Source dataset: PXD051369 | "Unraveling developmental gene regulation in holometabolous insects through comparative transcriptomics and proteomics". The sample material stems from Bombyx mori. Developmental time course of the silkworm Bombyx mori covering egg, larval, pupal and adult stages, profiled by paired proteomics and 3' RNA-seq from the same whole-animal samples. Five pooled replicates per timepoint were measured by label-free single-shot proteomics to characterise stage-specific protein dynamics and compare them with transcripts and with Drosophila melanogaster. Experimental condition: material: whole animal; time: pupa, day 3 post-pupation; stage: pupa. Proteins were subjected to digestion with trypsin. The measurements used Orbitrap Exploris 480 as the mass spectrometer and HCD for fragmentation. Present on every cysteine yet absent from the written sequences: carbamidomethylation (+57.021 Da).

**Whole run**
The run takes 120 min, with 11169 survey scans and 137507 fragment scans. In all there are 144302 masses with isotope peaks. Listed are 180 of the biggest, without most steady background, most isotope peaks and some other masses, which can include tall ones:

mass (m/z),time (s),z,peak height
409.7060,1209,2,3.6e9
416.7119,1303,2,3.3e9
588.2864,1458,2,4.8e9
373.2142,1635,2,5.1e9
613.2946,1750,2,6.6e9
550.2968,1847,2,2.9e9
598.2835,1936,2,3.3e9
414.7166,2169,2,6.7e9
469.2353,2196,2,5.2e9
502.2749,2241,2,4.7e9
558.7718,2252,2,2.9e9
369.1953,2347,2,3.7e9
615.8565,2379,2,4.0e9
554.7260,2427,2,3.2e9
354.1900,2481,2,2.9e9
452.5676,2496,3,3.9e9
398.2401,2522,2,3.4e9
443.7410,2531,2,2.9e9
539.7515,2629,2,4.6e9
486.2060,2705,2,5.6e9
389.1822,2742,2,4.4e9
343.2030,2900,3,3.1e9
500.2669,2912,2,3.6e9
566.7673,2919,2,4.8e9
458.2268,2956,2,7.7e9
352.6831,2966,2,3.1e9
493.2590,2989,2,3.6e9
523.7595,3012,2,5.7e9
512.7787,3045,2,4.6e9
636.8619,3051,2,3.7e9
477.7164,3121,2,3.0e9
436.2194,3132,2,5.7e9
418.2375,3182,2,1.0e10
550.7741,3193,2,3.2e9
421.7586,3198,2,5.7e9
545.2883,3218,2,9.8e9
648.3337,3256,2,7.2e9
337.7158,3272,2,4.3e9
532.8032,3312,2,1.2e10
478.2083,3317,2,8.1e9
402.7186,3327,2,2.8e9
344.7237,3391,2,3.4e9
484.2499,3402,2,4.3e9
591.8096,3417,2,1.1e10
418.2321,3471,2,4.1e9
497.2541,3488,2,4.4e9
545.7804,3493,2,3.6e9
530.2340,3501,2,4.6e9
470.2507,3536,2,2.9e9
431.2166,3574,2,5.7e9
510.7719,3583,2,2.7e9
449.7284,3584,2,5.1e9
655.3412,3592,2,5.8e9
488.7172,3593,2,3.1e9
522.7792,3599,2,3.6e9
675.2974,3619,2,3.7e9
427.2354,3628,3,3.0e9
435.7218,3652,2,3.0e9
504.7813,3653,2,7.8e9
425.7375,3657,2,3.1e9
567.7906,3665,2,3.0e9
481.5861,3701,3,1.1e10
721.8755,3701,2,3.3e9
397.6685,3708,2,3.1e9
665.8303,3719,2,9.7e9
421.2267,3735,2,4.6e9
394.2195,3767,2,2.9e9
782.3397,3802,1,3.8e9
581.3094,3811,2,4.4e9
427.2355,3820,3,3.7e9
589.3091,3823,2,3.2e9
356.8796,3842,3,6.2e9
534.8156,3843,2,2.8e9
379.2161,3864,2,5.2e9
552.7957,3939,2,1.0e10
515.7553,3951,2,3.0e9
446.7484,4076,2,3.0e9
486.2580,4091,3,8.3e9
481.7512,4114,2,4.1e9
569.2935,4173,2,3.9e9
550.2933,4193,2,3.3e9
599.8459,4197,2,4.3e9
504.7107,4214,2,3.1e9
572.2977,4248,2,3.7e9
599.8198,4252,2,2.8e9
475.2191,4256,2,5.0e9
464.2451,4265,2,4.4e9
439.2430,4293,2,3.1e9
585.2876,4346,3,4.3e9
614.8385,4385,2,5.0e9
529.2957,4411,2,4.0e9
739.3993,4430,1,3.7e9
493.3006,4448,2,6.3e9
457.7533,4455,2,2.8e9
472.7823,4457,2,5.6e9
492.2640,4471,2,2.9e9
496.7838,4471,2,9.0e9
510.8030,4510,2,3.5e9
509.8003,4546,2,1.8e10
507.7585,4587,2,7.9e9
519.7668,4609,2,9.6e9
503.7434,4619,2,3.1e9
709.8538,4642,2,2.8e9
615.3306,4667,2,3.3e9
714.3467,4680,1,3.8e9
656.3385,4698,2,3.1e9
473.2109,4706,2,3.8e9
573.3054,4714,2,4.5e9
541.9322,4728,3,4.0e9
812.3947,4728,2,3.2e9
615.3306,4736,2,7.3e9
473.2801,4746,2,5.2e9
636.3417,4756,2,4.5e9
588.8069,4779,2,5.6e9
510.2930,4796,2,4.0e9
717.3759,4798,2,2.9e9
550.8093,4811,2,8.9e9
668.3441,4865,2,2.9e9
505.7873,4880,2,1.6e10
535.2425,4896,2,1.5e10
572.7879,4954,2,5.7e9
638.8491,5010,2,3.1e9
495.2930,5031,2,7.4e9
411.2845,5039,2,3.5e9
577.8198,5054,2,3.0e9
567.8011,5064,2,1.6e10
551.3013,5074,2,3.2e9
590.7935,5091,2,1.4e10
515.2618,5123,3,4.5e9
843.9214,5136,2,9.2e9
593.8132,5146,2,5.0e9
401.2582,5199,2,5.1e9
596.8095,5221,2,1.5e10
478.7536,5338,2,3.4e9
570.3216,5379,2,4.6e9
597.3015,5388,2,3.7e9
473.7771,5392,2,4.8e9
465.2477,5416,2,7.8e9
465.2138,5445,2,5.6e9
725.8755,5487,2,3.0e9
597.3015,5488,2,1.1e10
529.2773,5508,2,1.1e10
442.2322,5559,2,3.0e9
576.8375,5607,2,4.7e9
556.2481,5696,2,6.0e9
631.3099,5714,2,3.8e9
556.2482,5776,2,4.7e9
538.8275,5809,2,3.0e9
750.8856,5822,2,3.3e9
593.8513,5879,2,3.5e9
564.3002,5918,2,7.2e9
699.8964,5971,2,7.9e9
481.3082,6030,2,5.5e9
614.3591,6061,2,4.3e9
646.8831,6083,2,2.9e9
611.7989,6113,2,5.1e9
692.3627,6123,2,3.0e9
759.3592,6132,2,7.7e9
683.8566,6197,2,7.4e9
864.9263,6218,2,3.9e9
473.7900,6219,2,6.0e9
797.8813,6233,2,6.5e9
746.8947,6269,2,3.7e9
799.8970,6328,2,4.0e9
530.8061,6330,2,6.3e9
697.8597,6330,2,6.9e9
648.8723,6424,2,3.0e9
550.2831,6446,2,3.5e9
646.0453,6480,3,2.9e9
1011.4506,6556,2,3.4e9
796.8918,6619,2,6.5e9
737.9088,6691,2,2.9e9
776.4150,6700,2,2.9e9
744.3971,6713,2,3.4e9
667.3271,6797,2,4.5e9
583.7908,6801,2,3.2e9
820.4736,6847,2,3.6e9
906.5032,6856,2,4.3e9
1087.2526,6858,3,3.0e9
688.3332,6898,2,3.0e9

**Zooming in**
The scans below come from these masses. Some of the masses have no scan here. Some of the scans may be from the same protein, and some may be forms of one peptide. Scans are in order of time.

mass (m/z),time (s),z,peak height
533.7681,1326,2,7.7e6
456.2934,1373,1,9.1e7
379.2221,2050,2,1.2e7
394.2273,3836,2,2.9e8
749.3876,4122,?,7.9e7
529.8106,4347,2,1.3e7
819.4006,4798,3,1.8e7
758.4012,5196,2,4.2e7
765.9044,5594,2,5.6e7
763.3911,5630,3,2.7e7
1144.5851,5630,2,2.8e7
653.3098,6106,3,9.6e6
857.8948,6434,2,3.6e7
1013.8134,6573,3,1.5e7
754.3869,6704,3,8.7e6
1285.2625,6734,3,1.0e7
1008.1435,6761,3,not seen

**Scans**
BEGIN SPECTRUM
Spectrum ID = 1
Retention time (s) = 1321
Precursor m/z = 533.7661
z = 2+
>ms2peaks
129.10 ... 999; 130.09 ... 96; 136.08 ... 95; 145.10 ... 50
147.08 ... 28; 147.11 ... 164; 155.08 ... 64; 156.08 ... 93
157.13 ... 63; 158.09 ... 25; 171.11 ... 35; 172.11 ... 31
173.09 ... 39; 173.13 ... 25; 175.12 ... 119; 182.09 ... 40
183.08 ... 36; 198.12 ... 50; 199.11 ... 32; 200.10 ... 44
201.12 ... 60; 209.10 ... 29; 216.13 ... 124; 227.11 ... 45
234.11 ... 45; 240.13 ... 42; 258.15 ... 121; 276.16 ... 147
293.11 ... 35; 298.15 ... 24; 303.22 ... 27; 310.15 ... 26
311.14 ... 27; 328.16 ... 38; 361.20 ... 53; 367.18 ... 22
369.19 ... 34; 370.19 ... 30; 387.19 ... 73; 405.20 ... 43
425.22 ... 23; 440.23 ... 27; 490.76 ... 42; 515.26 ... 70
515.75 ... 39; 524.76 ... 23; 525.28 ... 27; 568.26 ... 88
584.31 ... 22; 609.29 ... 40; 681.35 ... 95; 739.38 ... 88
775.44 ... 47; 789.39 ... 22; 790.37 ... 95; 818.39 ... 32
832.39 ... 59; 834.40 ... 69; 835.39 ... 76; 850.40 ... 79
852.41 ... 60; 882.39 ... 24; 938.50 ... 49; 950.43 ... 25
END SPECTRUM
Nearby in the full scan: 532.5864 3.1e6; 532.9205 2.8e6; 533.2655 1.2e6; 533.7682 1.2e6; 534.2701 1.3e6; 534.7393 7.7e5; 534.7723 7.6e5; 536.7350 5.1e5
Shortlist:
1. QAQPTTAAAAH: very strong, 99%
Source protein: ATP synthase subunit d, mitochondrial (100101181, Q1HPP3)
Interpreted peaks: 156.08 y1; 172.11 a2; 182.09 b2-H2O; 183.08 b2-NH3; 200.10 b2; 209.10 y2-H2O; 227.11 y2; 298.15 y3; 310.15 b3-H2O; 311.14 b3-NH3; 328.16 b3; 369.19 y4; 370.19 y8^2+; 425.22 b4; 440.23 y5; 524.76 parent-H2O^2+; 609.29 b6-H2O; 739.38 y8; 850.40 y9-NH3

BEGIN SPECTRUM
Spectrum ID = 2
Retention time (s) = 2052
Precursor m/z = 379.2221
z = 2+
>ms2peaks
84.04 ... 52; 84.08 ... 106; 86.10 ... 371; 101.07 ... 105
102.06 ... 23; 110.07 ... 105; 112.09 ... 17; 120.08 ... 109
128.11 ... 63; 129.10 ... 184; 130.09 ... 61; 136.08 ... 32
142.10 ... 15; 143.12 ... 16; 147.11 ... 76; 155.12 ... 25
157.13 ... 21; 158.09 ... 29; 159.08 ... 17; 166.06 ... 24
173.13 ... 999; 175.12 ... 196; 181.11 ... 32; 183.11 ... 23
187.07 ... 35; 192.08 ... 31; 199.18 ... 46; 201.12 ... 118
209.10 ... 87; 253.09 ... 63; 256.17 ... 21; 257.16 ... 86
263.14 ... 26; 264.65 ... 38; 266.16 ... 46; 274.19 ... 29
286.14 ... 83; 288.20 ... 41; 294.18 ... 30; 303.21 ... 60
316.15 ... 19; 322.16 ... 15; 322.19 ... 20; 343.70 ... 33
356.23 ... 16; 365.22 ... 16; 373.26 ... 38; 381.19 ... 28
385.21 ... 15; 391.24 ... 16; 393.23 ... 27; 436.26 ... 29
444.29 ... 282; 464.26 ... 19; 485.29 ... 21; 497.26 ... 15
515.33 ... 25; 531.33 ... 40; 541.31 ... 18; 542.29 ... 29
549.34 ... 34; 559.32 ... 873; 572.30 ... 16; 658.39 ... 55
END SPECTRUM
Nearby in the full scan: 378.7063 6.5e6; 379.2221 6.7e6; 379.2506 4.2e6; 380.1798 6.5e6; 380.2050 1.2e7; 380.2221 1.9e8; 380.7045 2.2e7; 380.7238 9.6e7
Shortlist:
1. AHLAAFK: very strong, 99%
Source protein: ATP synthase subunit d, mitochondrial (100101181, Q1HPP3)
Interpreted peaks: 84.08 imm K-NH3; 86.10 imm L/I; 110.07 imm H; 120.08 imm F; 129.10 y1-H2O; 130.09 y1-NH3; 147.11 y1; 181.11 a2; 209.10 b2; 256.17 int LAA; 294.18 y2; 322.19 b3; 343.70 y6^2+; 365.22 y3; 393.23 b4; 436.26 y4; 464.26 b5; 549.34 y5

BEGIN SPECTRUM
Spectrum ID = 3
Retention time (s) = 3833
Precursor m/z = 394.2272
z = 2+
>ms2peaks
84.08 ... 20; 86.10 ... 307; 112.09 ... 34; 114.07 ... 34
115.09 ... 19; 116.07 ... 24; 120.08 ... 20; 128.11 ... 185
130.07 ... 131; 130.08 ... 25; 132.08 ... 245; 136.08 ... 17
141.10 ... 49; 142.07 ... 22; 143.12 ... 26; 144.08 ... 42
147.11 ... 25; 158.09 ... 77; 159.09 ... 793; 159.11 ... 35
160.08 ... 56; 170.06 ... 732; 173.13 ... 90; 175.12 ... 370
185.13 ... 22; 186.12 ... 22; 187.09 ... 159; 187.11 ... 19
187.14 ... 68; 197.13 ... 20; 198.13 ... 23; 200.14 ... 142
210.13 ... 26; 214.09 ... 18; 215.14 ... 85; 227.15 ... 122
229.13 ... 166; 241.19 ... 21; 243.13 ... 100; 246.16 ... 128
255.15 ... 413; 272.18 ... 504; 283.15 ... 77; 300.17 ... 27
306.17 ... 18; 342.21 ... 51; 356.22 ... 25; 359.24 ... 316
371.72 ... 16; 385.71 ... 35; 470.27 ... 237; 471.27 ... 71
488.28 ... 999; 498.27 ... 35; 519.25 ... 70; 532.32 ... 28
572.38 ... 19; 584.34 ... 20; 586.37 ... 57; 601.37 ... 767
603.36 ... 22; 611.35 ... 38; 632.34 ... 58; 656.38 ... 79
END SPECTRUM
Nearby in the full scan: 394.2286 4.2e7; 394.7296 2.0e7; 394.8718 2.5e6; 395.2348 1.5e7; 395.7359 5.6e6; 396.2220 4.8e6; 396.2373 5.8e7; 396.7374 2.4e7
Shortlist: not identified

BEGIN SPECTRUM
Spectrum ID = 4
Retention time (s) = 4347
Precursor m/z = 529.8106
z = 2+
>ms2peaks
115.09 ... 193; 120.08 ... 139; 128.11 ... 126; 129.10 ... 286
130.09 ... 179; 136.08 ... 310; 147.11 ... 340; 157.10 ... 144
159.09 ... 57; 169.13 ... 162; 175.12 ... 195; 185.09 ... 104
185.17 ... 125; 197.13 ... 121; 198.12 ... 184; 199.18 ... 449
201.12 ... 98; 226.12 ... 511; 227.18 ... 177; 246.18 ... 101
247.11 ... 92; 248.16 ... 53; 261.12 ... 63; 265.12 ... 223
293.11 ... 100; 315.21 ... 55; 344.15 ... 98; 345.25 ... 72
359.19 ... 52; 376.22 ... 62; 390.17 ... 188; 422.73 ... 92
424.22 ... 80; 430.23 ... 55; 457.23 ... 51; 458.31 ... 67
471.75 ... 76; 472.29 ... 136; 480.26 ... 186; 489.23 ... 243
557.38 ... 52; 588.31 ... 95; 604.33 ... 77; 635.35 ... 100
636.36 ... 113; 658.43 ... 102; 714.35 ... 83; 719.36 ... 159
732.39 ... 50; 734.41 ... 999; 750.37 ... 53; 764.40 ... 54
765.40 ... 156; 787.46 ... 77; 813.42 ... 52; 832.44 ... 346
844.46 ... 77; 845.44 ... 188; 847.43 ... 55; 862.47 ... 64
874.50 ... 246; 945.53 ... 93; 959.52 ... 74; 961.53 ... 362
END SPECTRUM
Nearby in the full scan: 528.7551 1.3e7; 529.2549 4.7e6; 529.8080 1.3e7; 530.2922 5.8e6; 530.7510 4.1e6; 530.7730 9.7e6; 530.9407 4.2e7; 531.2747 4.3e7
Shortlist:
1. ILLDDIQTK: very strong, 99%
Source protein: DNA-directed RNA polymerase II subunit RPB4 (101740659, A0A8R2LWR5)
Interpreted peaks: 129.10 y1-H2O; 130.09 y1-NH3; 147.11 y1; 199.18 a2; 227.18 b2; 248.16 y2; 344.15 int LDD; 359.19 y3-NH3; 376.22 y3; 457.23 int LLDD; 604.33 y5; 719.36 y6; 832.44 y7; 945.53 y8

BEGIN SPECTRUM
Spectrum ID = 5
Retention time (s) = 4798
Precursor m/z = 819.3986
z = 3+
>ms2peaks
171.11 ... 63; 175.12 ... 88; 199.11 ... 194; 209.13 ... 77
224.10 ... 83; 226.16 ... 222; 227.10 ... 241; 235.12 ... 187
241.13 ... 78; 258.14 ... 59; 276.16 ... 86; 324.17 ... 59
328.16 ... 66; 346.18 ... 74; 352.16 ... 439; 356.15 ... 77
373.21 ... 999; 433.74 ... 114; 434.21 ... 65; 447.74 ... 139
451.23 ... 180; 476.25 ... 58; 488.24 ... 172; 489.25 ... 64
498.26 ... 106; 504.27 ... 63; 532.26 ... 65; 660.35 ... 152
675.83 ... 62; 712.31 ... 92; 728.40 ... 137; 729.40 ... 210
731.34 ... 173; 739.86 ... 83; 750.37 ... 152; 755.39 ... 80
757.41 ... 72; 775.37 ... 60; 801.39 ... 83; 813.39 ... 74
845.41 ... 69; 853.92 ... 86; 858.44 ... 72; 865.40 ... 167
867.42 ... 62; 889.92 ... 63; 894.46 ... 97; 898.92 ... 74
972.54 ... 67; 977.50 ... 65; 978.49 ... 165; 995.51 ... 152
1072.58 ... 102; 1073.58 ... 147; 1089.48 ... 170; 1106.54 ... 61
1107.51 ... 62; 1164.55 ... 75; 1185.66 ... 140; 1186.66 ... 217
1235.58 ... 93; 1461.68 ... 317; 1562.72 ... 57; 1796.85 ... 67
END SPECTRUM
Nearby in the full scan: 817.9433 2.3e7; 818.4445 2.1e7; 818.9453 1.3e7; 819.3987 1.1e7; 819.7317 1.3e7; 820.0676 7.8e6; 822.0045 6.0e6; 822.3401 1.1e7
Shortlist:
1. KPTFWPHTPEEQLDYVDPEK: very strong, 99%
Source protein: ATP synthase subunit d, mitochondrial (100101181, Q1HPP3)
Interpreted peaks: 171.11 int PT-CO; 199.11 int PT; 209.13 b2-NH3; 226.16 b2; 227.10 int PE; 235.12 int PH; 258.14 y2-H2O; 276.16 y2; 328.16 int PTF-H2O; 346.18 int PTF; 356.15 int PEE; 373.21 y3; 447.74 b7^2+; 488.24 y4; 498.26 b8^2+; 532.26 int PTFW; 660.35 b5; 675.83 b11^2+; 712.31 int PEEQLD; 731.34 y12^2+; 739.86 b12^2+; 750.37 y6; 757.41 b6; 813.39 parent-H2O^3+; 845.41 b14-NH3^2+; 853.92 b14^2+; 865.40 y7; 889.92 y15-H2O^2+; 894.46 b7; 898.92 y15^2+; 977.50 b8-H2O; 978.49 y8; 995.51 b8; 1106.54 y9; 1107.51 y18-NH3^2+; 1164.55 y19^2+; 1235.58 y10; 1461.68 y12; 1562.72 y13; 1796.85 y15

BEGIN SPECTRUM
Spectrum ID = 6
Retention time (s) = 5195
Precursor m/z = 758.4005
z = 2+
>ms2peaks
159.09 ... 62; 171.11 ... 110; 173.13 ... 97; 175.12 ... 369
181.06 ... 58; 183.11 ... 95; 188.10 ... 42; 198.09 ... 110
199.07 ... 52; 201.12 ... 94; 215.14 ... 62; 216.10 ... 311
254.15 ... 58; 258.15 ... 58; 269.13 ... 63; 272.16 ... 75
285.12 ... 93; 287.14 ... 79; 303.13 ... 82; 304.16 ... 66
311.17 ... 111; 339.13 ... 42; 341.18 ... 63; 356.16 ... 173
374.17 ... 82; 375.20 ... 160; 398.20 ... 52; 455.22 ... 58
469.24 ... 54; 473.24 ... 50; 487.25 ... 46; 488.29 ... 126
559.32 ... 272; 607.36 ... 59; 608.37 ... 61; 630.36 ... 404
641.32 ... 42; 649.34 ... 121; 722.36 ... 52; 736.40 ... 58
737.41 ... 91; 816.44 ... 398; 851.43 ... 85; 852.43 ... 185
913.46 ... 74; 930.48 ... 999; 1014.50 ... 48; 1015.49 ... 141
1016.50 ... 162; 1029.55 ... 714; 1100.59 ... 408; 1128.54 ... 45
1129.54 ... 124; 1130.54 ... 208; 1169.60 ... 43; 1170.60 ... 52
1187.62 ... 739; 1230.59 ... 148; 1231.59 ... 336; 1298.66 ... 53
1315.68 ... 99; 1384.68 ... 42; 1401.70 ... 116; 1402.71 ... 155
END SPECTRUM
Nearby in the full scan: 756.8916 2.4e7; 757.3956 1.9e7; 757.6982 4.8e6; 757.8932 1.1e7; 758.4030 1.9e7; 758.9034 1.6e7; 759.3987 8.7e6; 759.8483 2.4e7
Shortlist:
1. ISQSAVNWAALAER: very strong, 99%
Source protein: ATP synthase subunit d, mitochondrial (100101181, Q1HPP3)
Interpreted peaks: 159.09 imm W; 171.11 int AV; 173.13 a2; 175.12 y1; 183.11 b2-H2O; 188.10 int SQ-CO; 198.09 int SQ-H2O; 201.12 b2; 216.10 int SQ; 258.15 int SAV; 285.12 int SQS-H2O; 287.14 y2-NH3; 303.13 int SQS; 304.16 y2; 311.17 b3-H2O; 374.17 int SQSA; 375.20 y3; 398.20 b4-H2O; 469.24 b5-H2O; 487.25 b5; 488.29 y4; 559.32 y5; 630.36 y6; 649.34 y12-H2O^2+; 816.44 y7; 913.46 y8-NH3; 930.48 y8; 1029.55 y9; 1100.59 y10; 1169.60 y11-H2O; 1170.60 y11-NH3; 1187.62 y11; 1298.66 y12-NH3; 1315.68 y12; 1402.71 y13

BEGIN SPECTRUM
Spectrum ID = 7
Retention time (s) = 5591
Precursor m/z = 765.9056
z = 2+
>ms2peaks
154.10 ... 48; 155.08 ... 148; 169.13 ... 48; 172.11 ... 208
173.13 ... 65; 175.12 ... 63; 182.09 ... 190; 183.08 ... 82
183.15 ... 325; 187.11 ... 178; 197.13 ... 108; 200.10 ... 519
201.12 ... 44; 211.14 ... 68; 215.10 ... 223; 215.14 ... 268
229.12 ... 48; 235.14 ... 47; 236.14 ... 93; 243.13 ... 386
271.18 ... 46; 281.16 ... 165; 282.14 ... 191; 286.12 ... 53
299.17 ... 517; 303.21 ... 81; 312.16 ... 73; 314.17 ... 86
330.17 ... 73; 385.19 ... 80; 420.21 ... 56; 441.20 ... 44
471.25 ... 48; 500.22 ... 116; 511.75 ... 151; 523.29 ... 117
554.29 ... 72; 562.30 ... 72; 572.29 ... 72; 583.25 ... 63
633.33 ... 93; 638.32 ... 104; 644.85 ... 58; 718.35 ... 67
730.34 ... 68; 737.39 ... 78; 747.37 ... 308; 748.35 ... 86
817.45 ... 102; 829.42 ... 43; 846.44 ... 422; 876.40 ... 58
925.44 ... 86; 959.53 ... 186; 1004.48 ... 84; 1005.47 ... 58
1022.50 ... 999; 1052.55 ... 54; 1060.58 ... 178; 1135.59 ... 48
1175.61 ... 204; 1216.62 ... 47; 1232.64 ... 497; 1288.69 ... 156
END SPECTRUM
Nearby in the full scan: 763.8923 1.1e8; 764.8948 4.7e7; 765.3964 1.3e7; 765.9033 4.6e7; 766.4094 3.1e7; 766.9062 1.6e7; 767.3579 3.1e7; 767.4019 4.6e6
Shortlist:
1. QAVPIPGMVDTFQK: very strong, 99%
Source protein: ATP synthase subunit d, mitochondrial (100101181, Q1HPP3)
Interpreted peaks: 155.08 int PG; 169.13 int VP-CO; 172.11 a2; 182.09 b2-H2O; 183.08 b2-NH3; 183.15 int PI-CO; 187.11 int VD-CO; 197.13 int VP; 200.10 b2; 211.14 int PI; 215.10 int VD; 271.18 a3; 281.16 b3-H2O; 282.14 b3-NH3; 286.12 int PGM; 299.17 b3; 385.19 int PGMV; 500.22 int PGMVD; 511.75 y9^2+; 523.29 y4; 638.32 y5; 737.39 y6; 925.44 y8; 1004.48 y9-H2O; 1005.47 y9-NH3; 1022.50 y9; 1135.59 y10; 1232.64 y11

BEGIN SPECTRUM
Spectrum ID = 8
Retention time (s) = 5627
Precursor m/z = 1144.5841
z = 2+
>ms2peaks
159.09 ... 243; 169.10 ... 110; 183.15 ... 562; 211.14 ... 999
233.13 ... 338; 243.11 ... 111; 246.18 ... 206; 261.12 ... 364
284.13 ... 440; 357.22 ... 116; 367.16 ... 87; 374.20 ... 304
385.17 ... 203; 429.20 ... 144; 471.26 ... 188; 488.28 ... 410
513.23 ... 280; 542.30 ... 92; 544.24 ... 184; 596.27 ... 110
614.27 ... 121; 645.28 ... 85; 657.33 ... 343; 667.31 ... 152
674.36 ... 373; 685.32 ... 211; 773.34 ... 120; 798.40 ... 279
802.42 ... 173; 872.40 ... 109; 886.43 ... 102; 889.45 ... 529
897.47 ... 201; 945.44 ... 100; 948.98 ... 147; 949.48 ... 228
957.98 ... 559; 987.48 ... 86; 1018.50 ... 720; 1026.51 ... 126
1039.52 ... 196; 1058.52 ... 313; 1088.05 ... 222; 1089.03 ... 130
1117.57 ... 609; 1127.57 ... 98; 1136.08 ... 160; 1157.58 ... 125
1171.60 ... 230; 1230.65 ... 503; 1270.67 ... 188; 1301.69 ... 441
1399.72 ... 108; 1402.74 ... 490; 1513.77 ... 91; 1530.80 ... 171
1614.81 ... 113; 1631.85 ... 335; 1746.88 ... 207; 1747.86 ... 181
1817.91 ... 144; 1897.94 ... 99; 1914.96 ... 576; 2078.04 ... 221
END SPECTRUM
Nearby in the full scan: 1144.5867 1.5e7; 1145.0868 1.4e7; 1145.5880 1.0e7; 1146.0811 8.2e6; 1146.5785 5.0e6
Shortlist:
1. IPYPADTQTALVESQWNQVK: very strong, 99%
Source protein: ATP synthase subunit d, mitochondrial (100101181, Q1HPP3)
Interpreted peaks: 159.09 imm W; 169.10 int PA; 183.15 a2; 211.14 b2; 233.13 int PY-CO; 243.11 int NQ; 246.18 y2; 261.12 int PY; 284.13 int PAD; 357.22 y3-NH3; 385.17 int PADT; 471.26 b4; 488.28 y4; 513.23 int PADTQ; 542.30 b5; 544.24 int PYPAD; 657.33 b6; 674.36 y5; 802.42 y6; 886.43 b8; 889.45 y7; 948.98 y17-H2O^2+; 949.48 y17-NH3^2+; 957.98 y17^2+; 987.48 b9; 1018.50 y8; 1039.52 y18^2+; 1058.52 b10; 1088.05 y19^2+; 1117.57 y9; 1136.08 parent-NH3^2+; 1171.60 b11; 1230.65 y10; 1270.67 b12; 1301.69 y11; 1399.72 b13; 1402.74 y12; 1513.77 y13-NH3; 1530.80 y13; 1614.81 b15; 1631.85 y14; 1746.88 y15; 1817.91 y16; 1897.94 y17-NH3; 1914.96 y17; 2078.04 y18

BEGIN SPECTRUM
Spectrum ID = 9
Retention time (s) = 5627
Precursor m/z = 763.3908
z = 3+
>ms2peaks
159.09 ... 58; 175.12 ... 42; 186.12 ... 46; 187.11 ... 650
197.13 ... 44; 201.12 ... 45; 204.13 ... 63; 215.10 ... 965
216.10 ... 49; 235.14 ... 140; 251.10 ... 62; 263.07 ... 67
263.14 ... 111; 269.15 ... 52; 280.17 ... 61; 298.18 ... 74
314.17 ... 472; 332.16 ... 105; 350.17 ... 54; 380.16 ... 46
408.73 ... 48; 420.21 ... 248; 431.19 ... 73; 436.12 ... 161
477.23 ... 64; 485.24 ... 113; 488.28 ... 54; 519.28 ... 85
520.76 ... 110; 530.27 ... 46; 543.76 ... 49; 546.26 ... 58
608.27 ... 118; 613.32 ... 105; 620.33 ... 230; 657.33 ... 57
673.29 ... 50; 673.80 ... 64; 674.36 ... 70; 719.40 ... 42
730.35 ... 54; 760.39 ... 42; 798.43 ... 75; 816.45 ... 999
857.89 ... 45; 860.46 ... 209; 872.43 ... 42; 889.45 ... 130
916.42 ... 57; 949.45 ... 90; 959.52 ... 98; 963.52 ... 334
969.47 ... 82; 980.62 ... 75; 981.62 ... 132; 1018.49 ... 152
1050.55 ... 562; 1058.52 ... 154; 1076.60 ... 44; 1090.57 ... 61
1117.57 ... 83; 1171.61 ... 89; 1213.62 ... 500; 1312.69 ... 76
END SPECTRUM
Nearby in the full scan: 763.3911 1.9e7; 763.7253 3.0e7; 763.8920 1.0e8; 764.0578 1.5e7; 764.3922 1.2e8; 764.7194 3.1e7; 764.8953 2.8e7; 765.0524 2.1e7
Same neutral mass as scan 8, in a different charge state and at about the same time. Recurring here: that scan's b6, b10, b11, y4, y5, y7, y8 and y9.
Shortlist:
1. IPYPADTQTALVESQWNQVK: strong, 90%
Source protein: ATP synthase subunit d, mitochondrial (100101181, Q1HPP3)
Interpreted peaks: 159.09 imm W; 488.28 y4; 657.33 b6; 674.36 y5; 872.43 y7-NH3; 889.45 y7; 969.47 b9-H2O; 1018.49 y8; 1058.52 b10; 1117.57 y9; 1171.61 b11; 1213.62 y10-NH3

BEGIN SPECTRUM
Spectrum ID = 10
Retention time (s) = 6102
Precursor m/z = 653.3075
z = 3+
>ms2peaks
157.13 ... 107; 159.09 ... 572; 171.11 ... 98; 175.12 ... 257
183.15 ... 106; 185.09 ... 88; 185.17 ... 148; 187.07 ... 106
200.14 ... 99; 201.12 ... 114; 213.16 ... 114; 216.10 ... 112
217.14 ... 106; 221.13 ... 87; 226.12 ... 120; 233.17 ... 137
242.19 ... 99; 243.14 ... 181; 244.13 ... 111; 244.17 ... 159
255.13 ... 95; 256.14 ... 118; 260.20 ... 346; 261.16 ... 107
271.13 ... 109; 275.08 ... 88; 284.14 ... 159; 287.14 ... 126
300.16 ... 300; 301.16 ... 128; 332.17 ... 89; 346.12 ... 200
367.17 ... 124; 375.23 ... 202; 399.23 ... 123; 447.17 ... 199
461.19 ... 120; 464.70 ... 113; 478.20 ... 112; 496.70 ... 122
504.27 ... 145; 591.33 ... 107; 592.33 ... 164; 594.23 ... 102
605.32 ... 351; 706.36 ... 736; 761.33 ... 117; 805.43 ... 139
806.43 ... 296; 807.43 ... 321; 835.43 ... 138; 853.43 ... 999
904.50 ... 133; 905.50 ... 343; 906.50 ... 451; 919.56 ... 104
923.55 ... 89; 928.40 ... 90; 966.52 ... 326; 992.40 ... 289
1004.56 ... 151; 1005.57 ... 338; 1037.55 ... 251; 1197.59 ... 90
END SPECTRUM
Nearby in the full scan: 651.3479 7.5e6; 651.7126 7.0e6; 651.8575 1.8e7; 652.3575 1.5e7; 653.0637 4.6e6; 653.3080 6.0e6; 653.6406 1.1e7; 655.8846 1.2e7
Shortlist:
1. DKM[Oxidation]SPWCALFTTEDLK: very strong, 99%
Source protein: Multiple inositol polyphosphate phosphatase 1 (A0A8R2AR02)
Interpreted peaks: 159.09 imm W; 185.09 int SP; 226.12 b2-H2O; 233.17 int LF-CO; 242.19 y2-H2O; 244.13 b2; 256.14 int PW-CO; 260.20 y2; 261.16 int LF; 284.14 int PW; 346.12 int TED; 375.23 y3; 447.17 int TTED; 461.19 b7^2+; 478.20 b4; 496.70 b8^2+; 504.27 y4; 605.32 y5; 706.36 y6; 761.33 b6; 835.43 y7-H2O; 853.43 y7; 928.40 b8-CH4SO; 966.52 y8; 992.40 b8; 1037.55 y9; 1197.59 y10

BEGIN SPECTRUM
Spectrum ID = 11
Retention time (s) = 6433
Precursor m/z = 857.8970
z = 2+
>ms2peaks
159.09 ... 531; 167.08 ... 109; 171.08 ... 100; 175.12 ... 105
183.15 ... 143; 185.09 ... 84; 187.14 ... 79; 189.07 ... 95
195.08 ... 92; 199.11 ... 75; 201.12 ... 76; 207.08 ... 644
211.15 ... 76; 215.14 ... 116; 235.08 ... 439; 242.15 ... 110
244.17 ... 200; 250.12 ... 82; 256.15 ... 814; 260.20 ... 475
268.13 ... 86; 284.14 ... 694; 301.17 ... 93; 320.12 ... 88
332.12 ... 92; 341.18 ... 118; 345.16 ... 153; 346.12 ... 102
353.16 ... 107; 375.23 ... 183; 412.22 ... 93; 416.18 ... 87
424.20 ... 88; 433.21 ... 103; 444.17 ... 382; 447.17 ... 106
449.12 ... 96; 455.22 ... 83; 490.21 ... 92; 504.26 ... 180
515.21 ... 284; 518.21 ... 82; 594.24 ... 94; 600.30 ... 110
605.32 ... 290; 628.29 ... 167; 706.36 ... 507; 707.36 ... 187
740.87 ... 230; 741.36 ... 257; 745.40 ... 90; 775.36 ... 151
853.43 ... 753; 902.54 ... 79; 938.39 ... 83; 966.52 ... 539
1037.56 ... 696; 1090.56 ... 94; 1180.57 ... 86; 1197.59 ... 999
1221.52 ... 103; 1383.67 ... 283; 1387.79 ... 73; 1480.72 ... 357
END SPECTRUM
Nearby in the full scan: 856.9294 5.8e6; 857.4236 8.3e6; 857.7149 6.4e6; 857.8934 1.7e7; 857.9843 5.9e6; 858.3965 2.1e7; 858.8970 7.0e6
Against scan 10, this peptide measures about 243.12 Da lighter. Recurring here: that scan's y2, y3, y5, y6, y7, y8, y9 and y10. Moved by the same mass: scan 10's b4 to 235.08 (b2 here), b6 to 518.21 (b4 here).
Shortlist:
1. M[Oxidation]SPWCALFTTEDLK: very strong, 99%
Source protein: Multiple inositol polyphosphate phosphatase 1 (A0A8R2AR02)
Interpreted peaks: 159.09 imm W; 167.08 int SP-H2O; 171.08 b2-CH4SO; 185.09 int SP; 207.08 a2; 235.08 b2; 256.15 int PW-CO; 260.20 y2; 268.13 b3-CH4SO; 284.14 int PW; 345.16 int CAL; 346.12 int TED; 375.23 y3; 444.17 int PWC; 447.17 int TTED; 490.21 a4; 515.21 int PWCA; 518.21 b4; 605.32 y5; 628.29 int PWCAL; 706.36 y6; 740.87 y12^2+; 741.36 y12^2+ iso1; 775.36 int PWCALF; 853.43 y7; 966.52 y8; 1037.56 y9; 1180.57 y10-NH3; 1197.59 y10; 1383.67 y11; 1480.72 y12

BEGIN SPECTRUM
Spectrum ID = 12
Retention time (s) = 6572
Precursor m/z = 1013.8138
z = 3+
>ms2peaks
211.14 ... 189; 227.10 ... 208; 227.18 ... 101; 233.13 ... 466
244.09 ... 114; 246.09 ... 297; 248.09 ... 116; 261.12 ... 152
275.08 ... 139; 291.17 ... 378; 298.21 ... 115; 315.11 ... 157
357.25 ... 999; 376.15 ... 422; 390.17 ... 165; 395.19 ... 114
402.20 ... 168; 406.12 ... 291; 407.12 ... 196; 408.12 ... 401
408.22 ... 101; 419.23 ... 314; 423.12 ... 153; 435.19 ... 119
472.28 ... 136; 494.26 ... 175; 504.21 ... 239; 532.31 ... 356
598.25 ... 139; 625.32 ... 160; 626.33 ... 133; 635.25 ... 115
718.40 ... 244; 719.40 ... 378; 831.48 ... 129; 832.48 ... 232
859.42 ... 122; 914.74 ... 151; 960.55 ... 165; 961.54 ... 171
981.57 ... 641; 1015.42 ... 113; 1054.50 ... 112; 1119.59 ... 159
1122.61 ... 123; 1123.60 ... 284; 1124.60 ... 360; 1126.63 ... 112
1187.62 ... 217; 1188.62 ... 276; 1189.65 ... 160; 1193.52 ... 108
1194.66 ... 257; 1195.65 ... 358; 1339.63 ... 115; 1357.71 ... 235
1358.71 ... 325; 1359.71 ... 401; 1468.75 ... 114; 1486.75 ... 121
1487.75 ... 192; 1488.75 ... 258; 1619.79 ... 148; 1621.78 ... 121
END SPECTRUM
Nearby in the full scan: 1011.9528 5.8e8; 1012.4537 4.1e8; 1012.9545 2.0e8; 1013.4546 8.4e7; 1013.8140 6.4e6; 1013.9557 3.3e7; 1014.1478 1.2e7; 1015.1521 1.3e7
Shortlist:
1. ALLPYDQM[Oxidation]TMEDFYDAHPDLALDPIK at M+1: very weak, 30%
2. ALLPYDQMTM[Oxidation]EDFYDAHPDLALDPIK at M+1: very weak, 30%
The fragments leave the site open.
Source protein: ATP synthase subunit d, mitochondrial (100101181, Q1HPP3), if the peptide is right
Interpreted peaks (first sequence): 298.21 b3; 357.25 y3; 472.28 y4; 981.57 y9

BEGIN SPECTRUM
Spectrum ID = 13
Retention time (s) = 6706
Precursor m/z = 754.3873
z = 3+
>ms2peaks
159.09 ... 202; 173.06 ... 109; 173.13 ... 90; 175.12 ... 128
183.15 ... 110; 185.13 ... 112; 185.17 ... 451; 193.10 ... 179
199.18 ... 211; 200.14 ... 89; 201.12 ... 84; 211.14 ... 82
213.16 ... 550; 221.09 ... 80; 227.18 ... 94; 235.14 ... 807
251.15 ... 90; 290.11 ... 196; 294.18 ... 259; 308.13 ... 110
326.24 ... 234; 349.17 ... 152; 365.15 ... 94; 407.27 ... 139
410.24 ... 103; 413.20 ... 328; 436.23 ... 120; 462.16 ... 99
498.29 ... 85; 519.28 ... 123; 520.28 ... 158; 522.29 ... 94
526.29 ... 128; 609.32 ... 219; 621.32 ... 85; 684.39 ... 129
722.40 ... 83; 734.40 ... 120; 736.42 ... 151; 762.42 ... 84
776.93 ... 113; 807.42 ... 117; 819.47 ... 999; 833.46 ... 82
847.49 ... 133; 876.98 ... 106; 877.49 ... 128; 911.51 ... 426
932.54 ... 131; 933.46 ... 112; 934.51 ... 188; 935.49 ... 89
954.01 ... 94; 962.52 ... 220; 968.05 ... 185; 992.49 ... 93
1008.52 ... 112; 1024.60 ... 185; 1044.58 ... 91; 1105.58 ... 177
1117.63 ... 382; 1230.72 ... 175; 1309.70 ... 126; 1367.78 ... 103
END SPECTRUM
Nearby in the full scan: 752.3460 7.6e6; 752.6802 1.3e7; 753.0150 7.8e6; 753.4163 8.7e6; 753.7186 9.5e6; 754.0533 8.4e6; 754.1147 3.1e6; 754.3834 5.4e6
Shortlist:
1. N[Deamidated]GYGNSINAHLGQIPLSDLFK at M+2: strong, 90%
Source protein: Multiple inositol polyphosphate phosphatase 1 (A0A8R2AR02)
Interpreted peaks: 173.06 b2; 294.18 y2; 308.13 a3; 407.27 y3; 410.24 y7^2+; 413.20 int PLSD; 436.23 int INAH; 522.29 y4; 526.29 int PLSDL; 609.32 y5; 684.39 y12^2+; 722.40 y6; 776.93 y14^2+; 819.47 y7; 876.98 y16^2+; 877.49 y16^2+ iso1; 932.54 y8; 954.01 y18-NH3^2+; 962.52 y18^2+; 1117.63 y10; 1230.72 y11; 1367.78 y12

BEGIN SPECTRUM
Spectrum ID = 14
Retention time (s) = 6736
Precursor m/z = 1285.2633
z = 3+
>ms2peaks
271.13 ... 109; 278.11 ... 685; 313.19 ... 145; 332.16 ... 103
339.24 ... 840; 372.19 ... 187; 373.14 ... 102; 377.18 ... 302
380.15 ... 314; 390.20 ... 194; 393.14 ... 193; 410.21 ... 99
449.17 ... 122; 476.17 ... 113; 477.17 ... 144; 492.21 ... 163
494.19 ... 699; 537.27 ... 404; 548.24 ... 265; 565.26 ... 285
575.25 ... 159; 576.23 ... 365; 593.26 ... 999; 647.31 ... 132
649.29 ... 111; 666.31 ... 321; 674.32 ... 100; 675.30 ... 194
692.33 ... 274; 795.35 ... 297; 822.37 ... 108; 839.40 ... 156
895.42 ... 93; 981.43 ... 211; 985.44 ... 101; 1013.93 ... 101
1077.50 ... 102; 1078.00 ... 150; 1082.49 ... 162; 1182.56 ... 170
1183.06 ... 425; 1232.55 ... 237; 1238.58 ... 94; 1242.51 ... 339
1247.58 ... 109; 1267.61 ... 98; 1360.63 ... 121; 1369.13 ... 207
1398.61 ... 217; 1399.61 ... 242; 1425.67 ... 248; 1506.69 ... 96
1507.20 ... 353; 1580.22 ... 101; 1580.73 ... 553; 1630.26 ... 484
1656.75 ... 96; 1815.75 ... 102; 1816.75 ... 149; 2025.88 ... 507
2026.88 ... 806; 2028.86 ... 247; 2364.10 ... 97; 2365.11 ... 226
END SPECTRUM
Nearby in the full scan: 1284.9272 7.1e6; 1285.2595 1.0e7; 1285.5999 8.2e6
Shortlist:
1. TDYNVVFYLNEEPLKPICEQ[Deamidated]GVCTWEEFENK at M+2: moderate, 65%
2. TDYNVVFYLN[Deamidated]EEPLKPICEQGVCTWEEFENK at M+2: very weak, 25%
Source protein: Multiple inositol polyphosphate phosphatase 1 (A0A8R2AR02)
Interpreted peaks (first sequence): 278.11 int YN; 313.19 int NVV; 339.24 int PLK; 372.19 y3-H2O; 373.14 int NEE; 377.18 int YNV; 380.15 b3; 390.20 y3; 393.14 int DYN; 410.21 int VFY; 476.17 b4-H2O; 477.17 b4-NH3; 492.21 int DYNV; 494.19 b4; 537.27 y4; 565.26 a5; 575.25 b5-H2O; 576.23 b5-NH3; 593.26 b5; 649.29 y5-NH3; 666.31 y5; 674.32 b6-H2O; 675.30 b6-NH3; 692.33 b6; 795.35 y6; 822.37 b7-NH3; 839.40 b7; 981.43 y7; 985.44 b8-NH3; 1013.93 y16^2+; 1078.00 y17^2+; 1082.49 y8; 1183.06 y19^2+; 1238.58 y20-H2O^2+; 1242.51 y9; 1247.58 y20^2+; 1360.63 y22-NH3^2+; 1369.13 y22^2+; 1398.61 y11; 1399.61 y11 iso1; 1425.67 y23^2+; 1507.20 y24^2+; 1580.73 y25^2+; 1630.26 y26^2+; 1816.75 y14; 2026.88 y16; 2365.11 y19

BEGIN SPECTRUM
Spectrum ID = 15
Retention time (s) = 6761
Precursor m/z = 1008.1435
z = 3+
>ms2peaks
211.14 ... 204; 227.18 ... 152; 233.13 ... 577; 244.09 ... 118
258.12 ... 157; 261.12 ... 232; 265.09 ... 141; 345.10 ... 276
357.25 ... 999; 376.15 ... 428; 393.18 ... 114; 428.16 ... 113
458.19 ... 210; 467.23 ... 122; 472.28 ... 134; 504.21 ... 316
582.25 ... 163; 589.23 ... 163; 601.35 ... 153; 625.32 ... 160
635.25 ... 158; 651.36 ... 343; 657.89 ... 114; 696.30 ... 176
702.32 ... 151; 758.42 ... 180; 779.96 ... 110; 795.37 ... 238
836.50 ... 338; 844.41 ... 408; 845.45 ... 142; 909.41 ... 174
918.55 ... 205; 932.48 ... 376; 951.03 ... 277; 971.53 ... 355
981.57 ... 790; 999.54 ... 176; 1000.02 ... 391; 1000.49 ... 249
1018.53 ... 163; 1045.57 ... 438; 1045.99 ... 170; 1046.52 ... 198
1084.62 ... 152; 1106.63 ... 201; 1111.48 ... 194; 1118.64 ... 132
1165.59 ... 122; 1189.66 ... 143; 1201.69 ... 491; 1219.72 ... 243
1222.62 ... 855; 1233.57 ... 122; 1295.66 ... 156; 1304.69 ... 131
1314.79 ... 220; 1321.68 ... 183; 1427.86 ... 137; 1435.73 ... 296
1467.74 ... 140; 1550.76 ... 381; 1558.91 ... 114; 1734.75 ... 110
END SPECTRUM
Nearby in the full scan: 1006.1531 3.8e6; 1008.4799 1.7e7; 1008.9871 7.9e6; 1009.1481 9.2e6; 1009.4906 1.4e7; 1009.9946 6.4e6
Shortlist:
1. ALLPYDQMTMEDFYDAHPDLALDPIK: strong, 90%
Source protein: ATP synthase subunit d, mitochondrial (100101181, Q1HPP3)
Interpreted peaks: 357.25 y3; 472.28 y4; 981.57 y9; 1045.99 y18^2+; 1189.66 y11; 1304.69 y12; 1467.74 y13

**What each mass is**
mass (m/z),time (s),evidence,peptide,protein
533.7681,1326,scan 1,QAQPTTAAAAH,"ATP synthase subunit d, mitochondrial (Q1HPP3)"
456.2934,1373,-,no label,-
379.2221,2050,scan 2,AHLAAFK,"ATP synthase subunit d, mitochondrial (Q1HPP3)"
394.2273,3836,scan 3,no label,-
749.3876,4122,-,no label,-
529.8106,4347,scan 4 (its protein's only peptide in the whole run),ILLDDIQTK,DNA-directed RNA polymerase II subunit RPB4 (A0A8R2LWR5) (rests on one peptide)
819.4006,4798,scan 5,KPTFWPHTPEEQLDYVDPEK,"ATP synthase subunit d, mitochondrial (Q1HPP3)"
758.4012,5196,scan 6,ISQSAVNWAALAER,"ATP synthase subunit d, mitochondrial (Q1HPP3)"
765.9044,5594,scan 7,QAVPIPGMVDTFQK,"ATP synthase subunit d, mitochondrial (Q1HPP3)"
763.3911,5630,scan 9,IPYPADTQTALVESQWNQVK,"ATP synthase subunit d, mitochondrial (Q1HPP3)"
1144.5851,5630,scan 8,IPYPADTQTALVESQWNQVK,"ATP synthase subunit d, mitochondrial (Q1HPP3)"
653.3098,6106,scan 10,DKM[Oxidation]SPWCALFTTEDLK,Multiple inositol polyphosphate phosphatase 1 (A0A8R2AR02)
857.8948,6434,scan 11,M[Oxidation]SPWCALFTTEDLK,Multiple inositol polyphosphate phosphatase 1 (A0A8R2AR02)
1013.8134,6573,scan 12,ALLPYDQM[Oxidation]TMEDFYDAHPDLALDPIK at M+1 (only a guess),"ATP synthase subunit d, mitochondrial (Q1HPP3), if the peptide is right"
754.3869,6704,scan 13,N[Deamidated]GYGNSINAHLGQIPLSDLFK at M+2,Multiple inositol polyphosphate phosphatase 1 (A0A8R2AR02)
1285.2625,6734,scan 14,TDYNVVFYLNEEPLKPICEQ[Deamidated]GVCTWEEFENK at M+2 (uncertain),Multiple inositol polyphosphate phosphatase 1 (A0A8R2AR02)
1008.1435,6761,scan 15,ALLPYDQMTMEDFYDAHPDLALDPIK,"ATP synthase subunit d, mitochondrial (Q1HPP3)"

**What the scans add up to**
- Scans 1, 2, 5, 6, 7, 8, 9 and 15: 7 peptides of ATP synthase subunit d, mitochondrial (100101181, Q1HPP3). These scans cover residues 5-18, 25-31, 58-71, 78-97 and 123-179 of its 179 residues. Scan 12 may belong here too.
- Scans 10, 11, 13 and 14: 4 peptides of Multiple inositol polyphosphate phosphatase 1 (A0A8R2AR02). These scans cover residues 263-278, 292-312 and 387-417 of its 436 residues.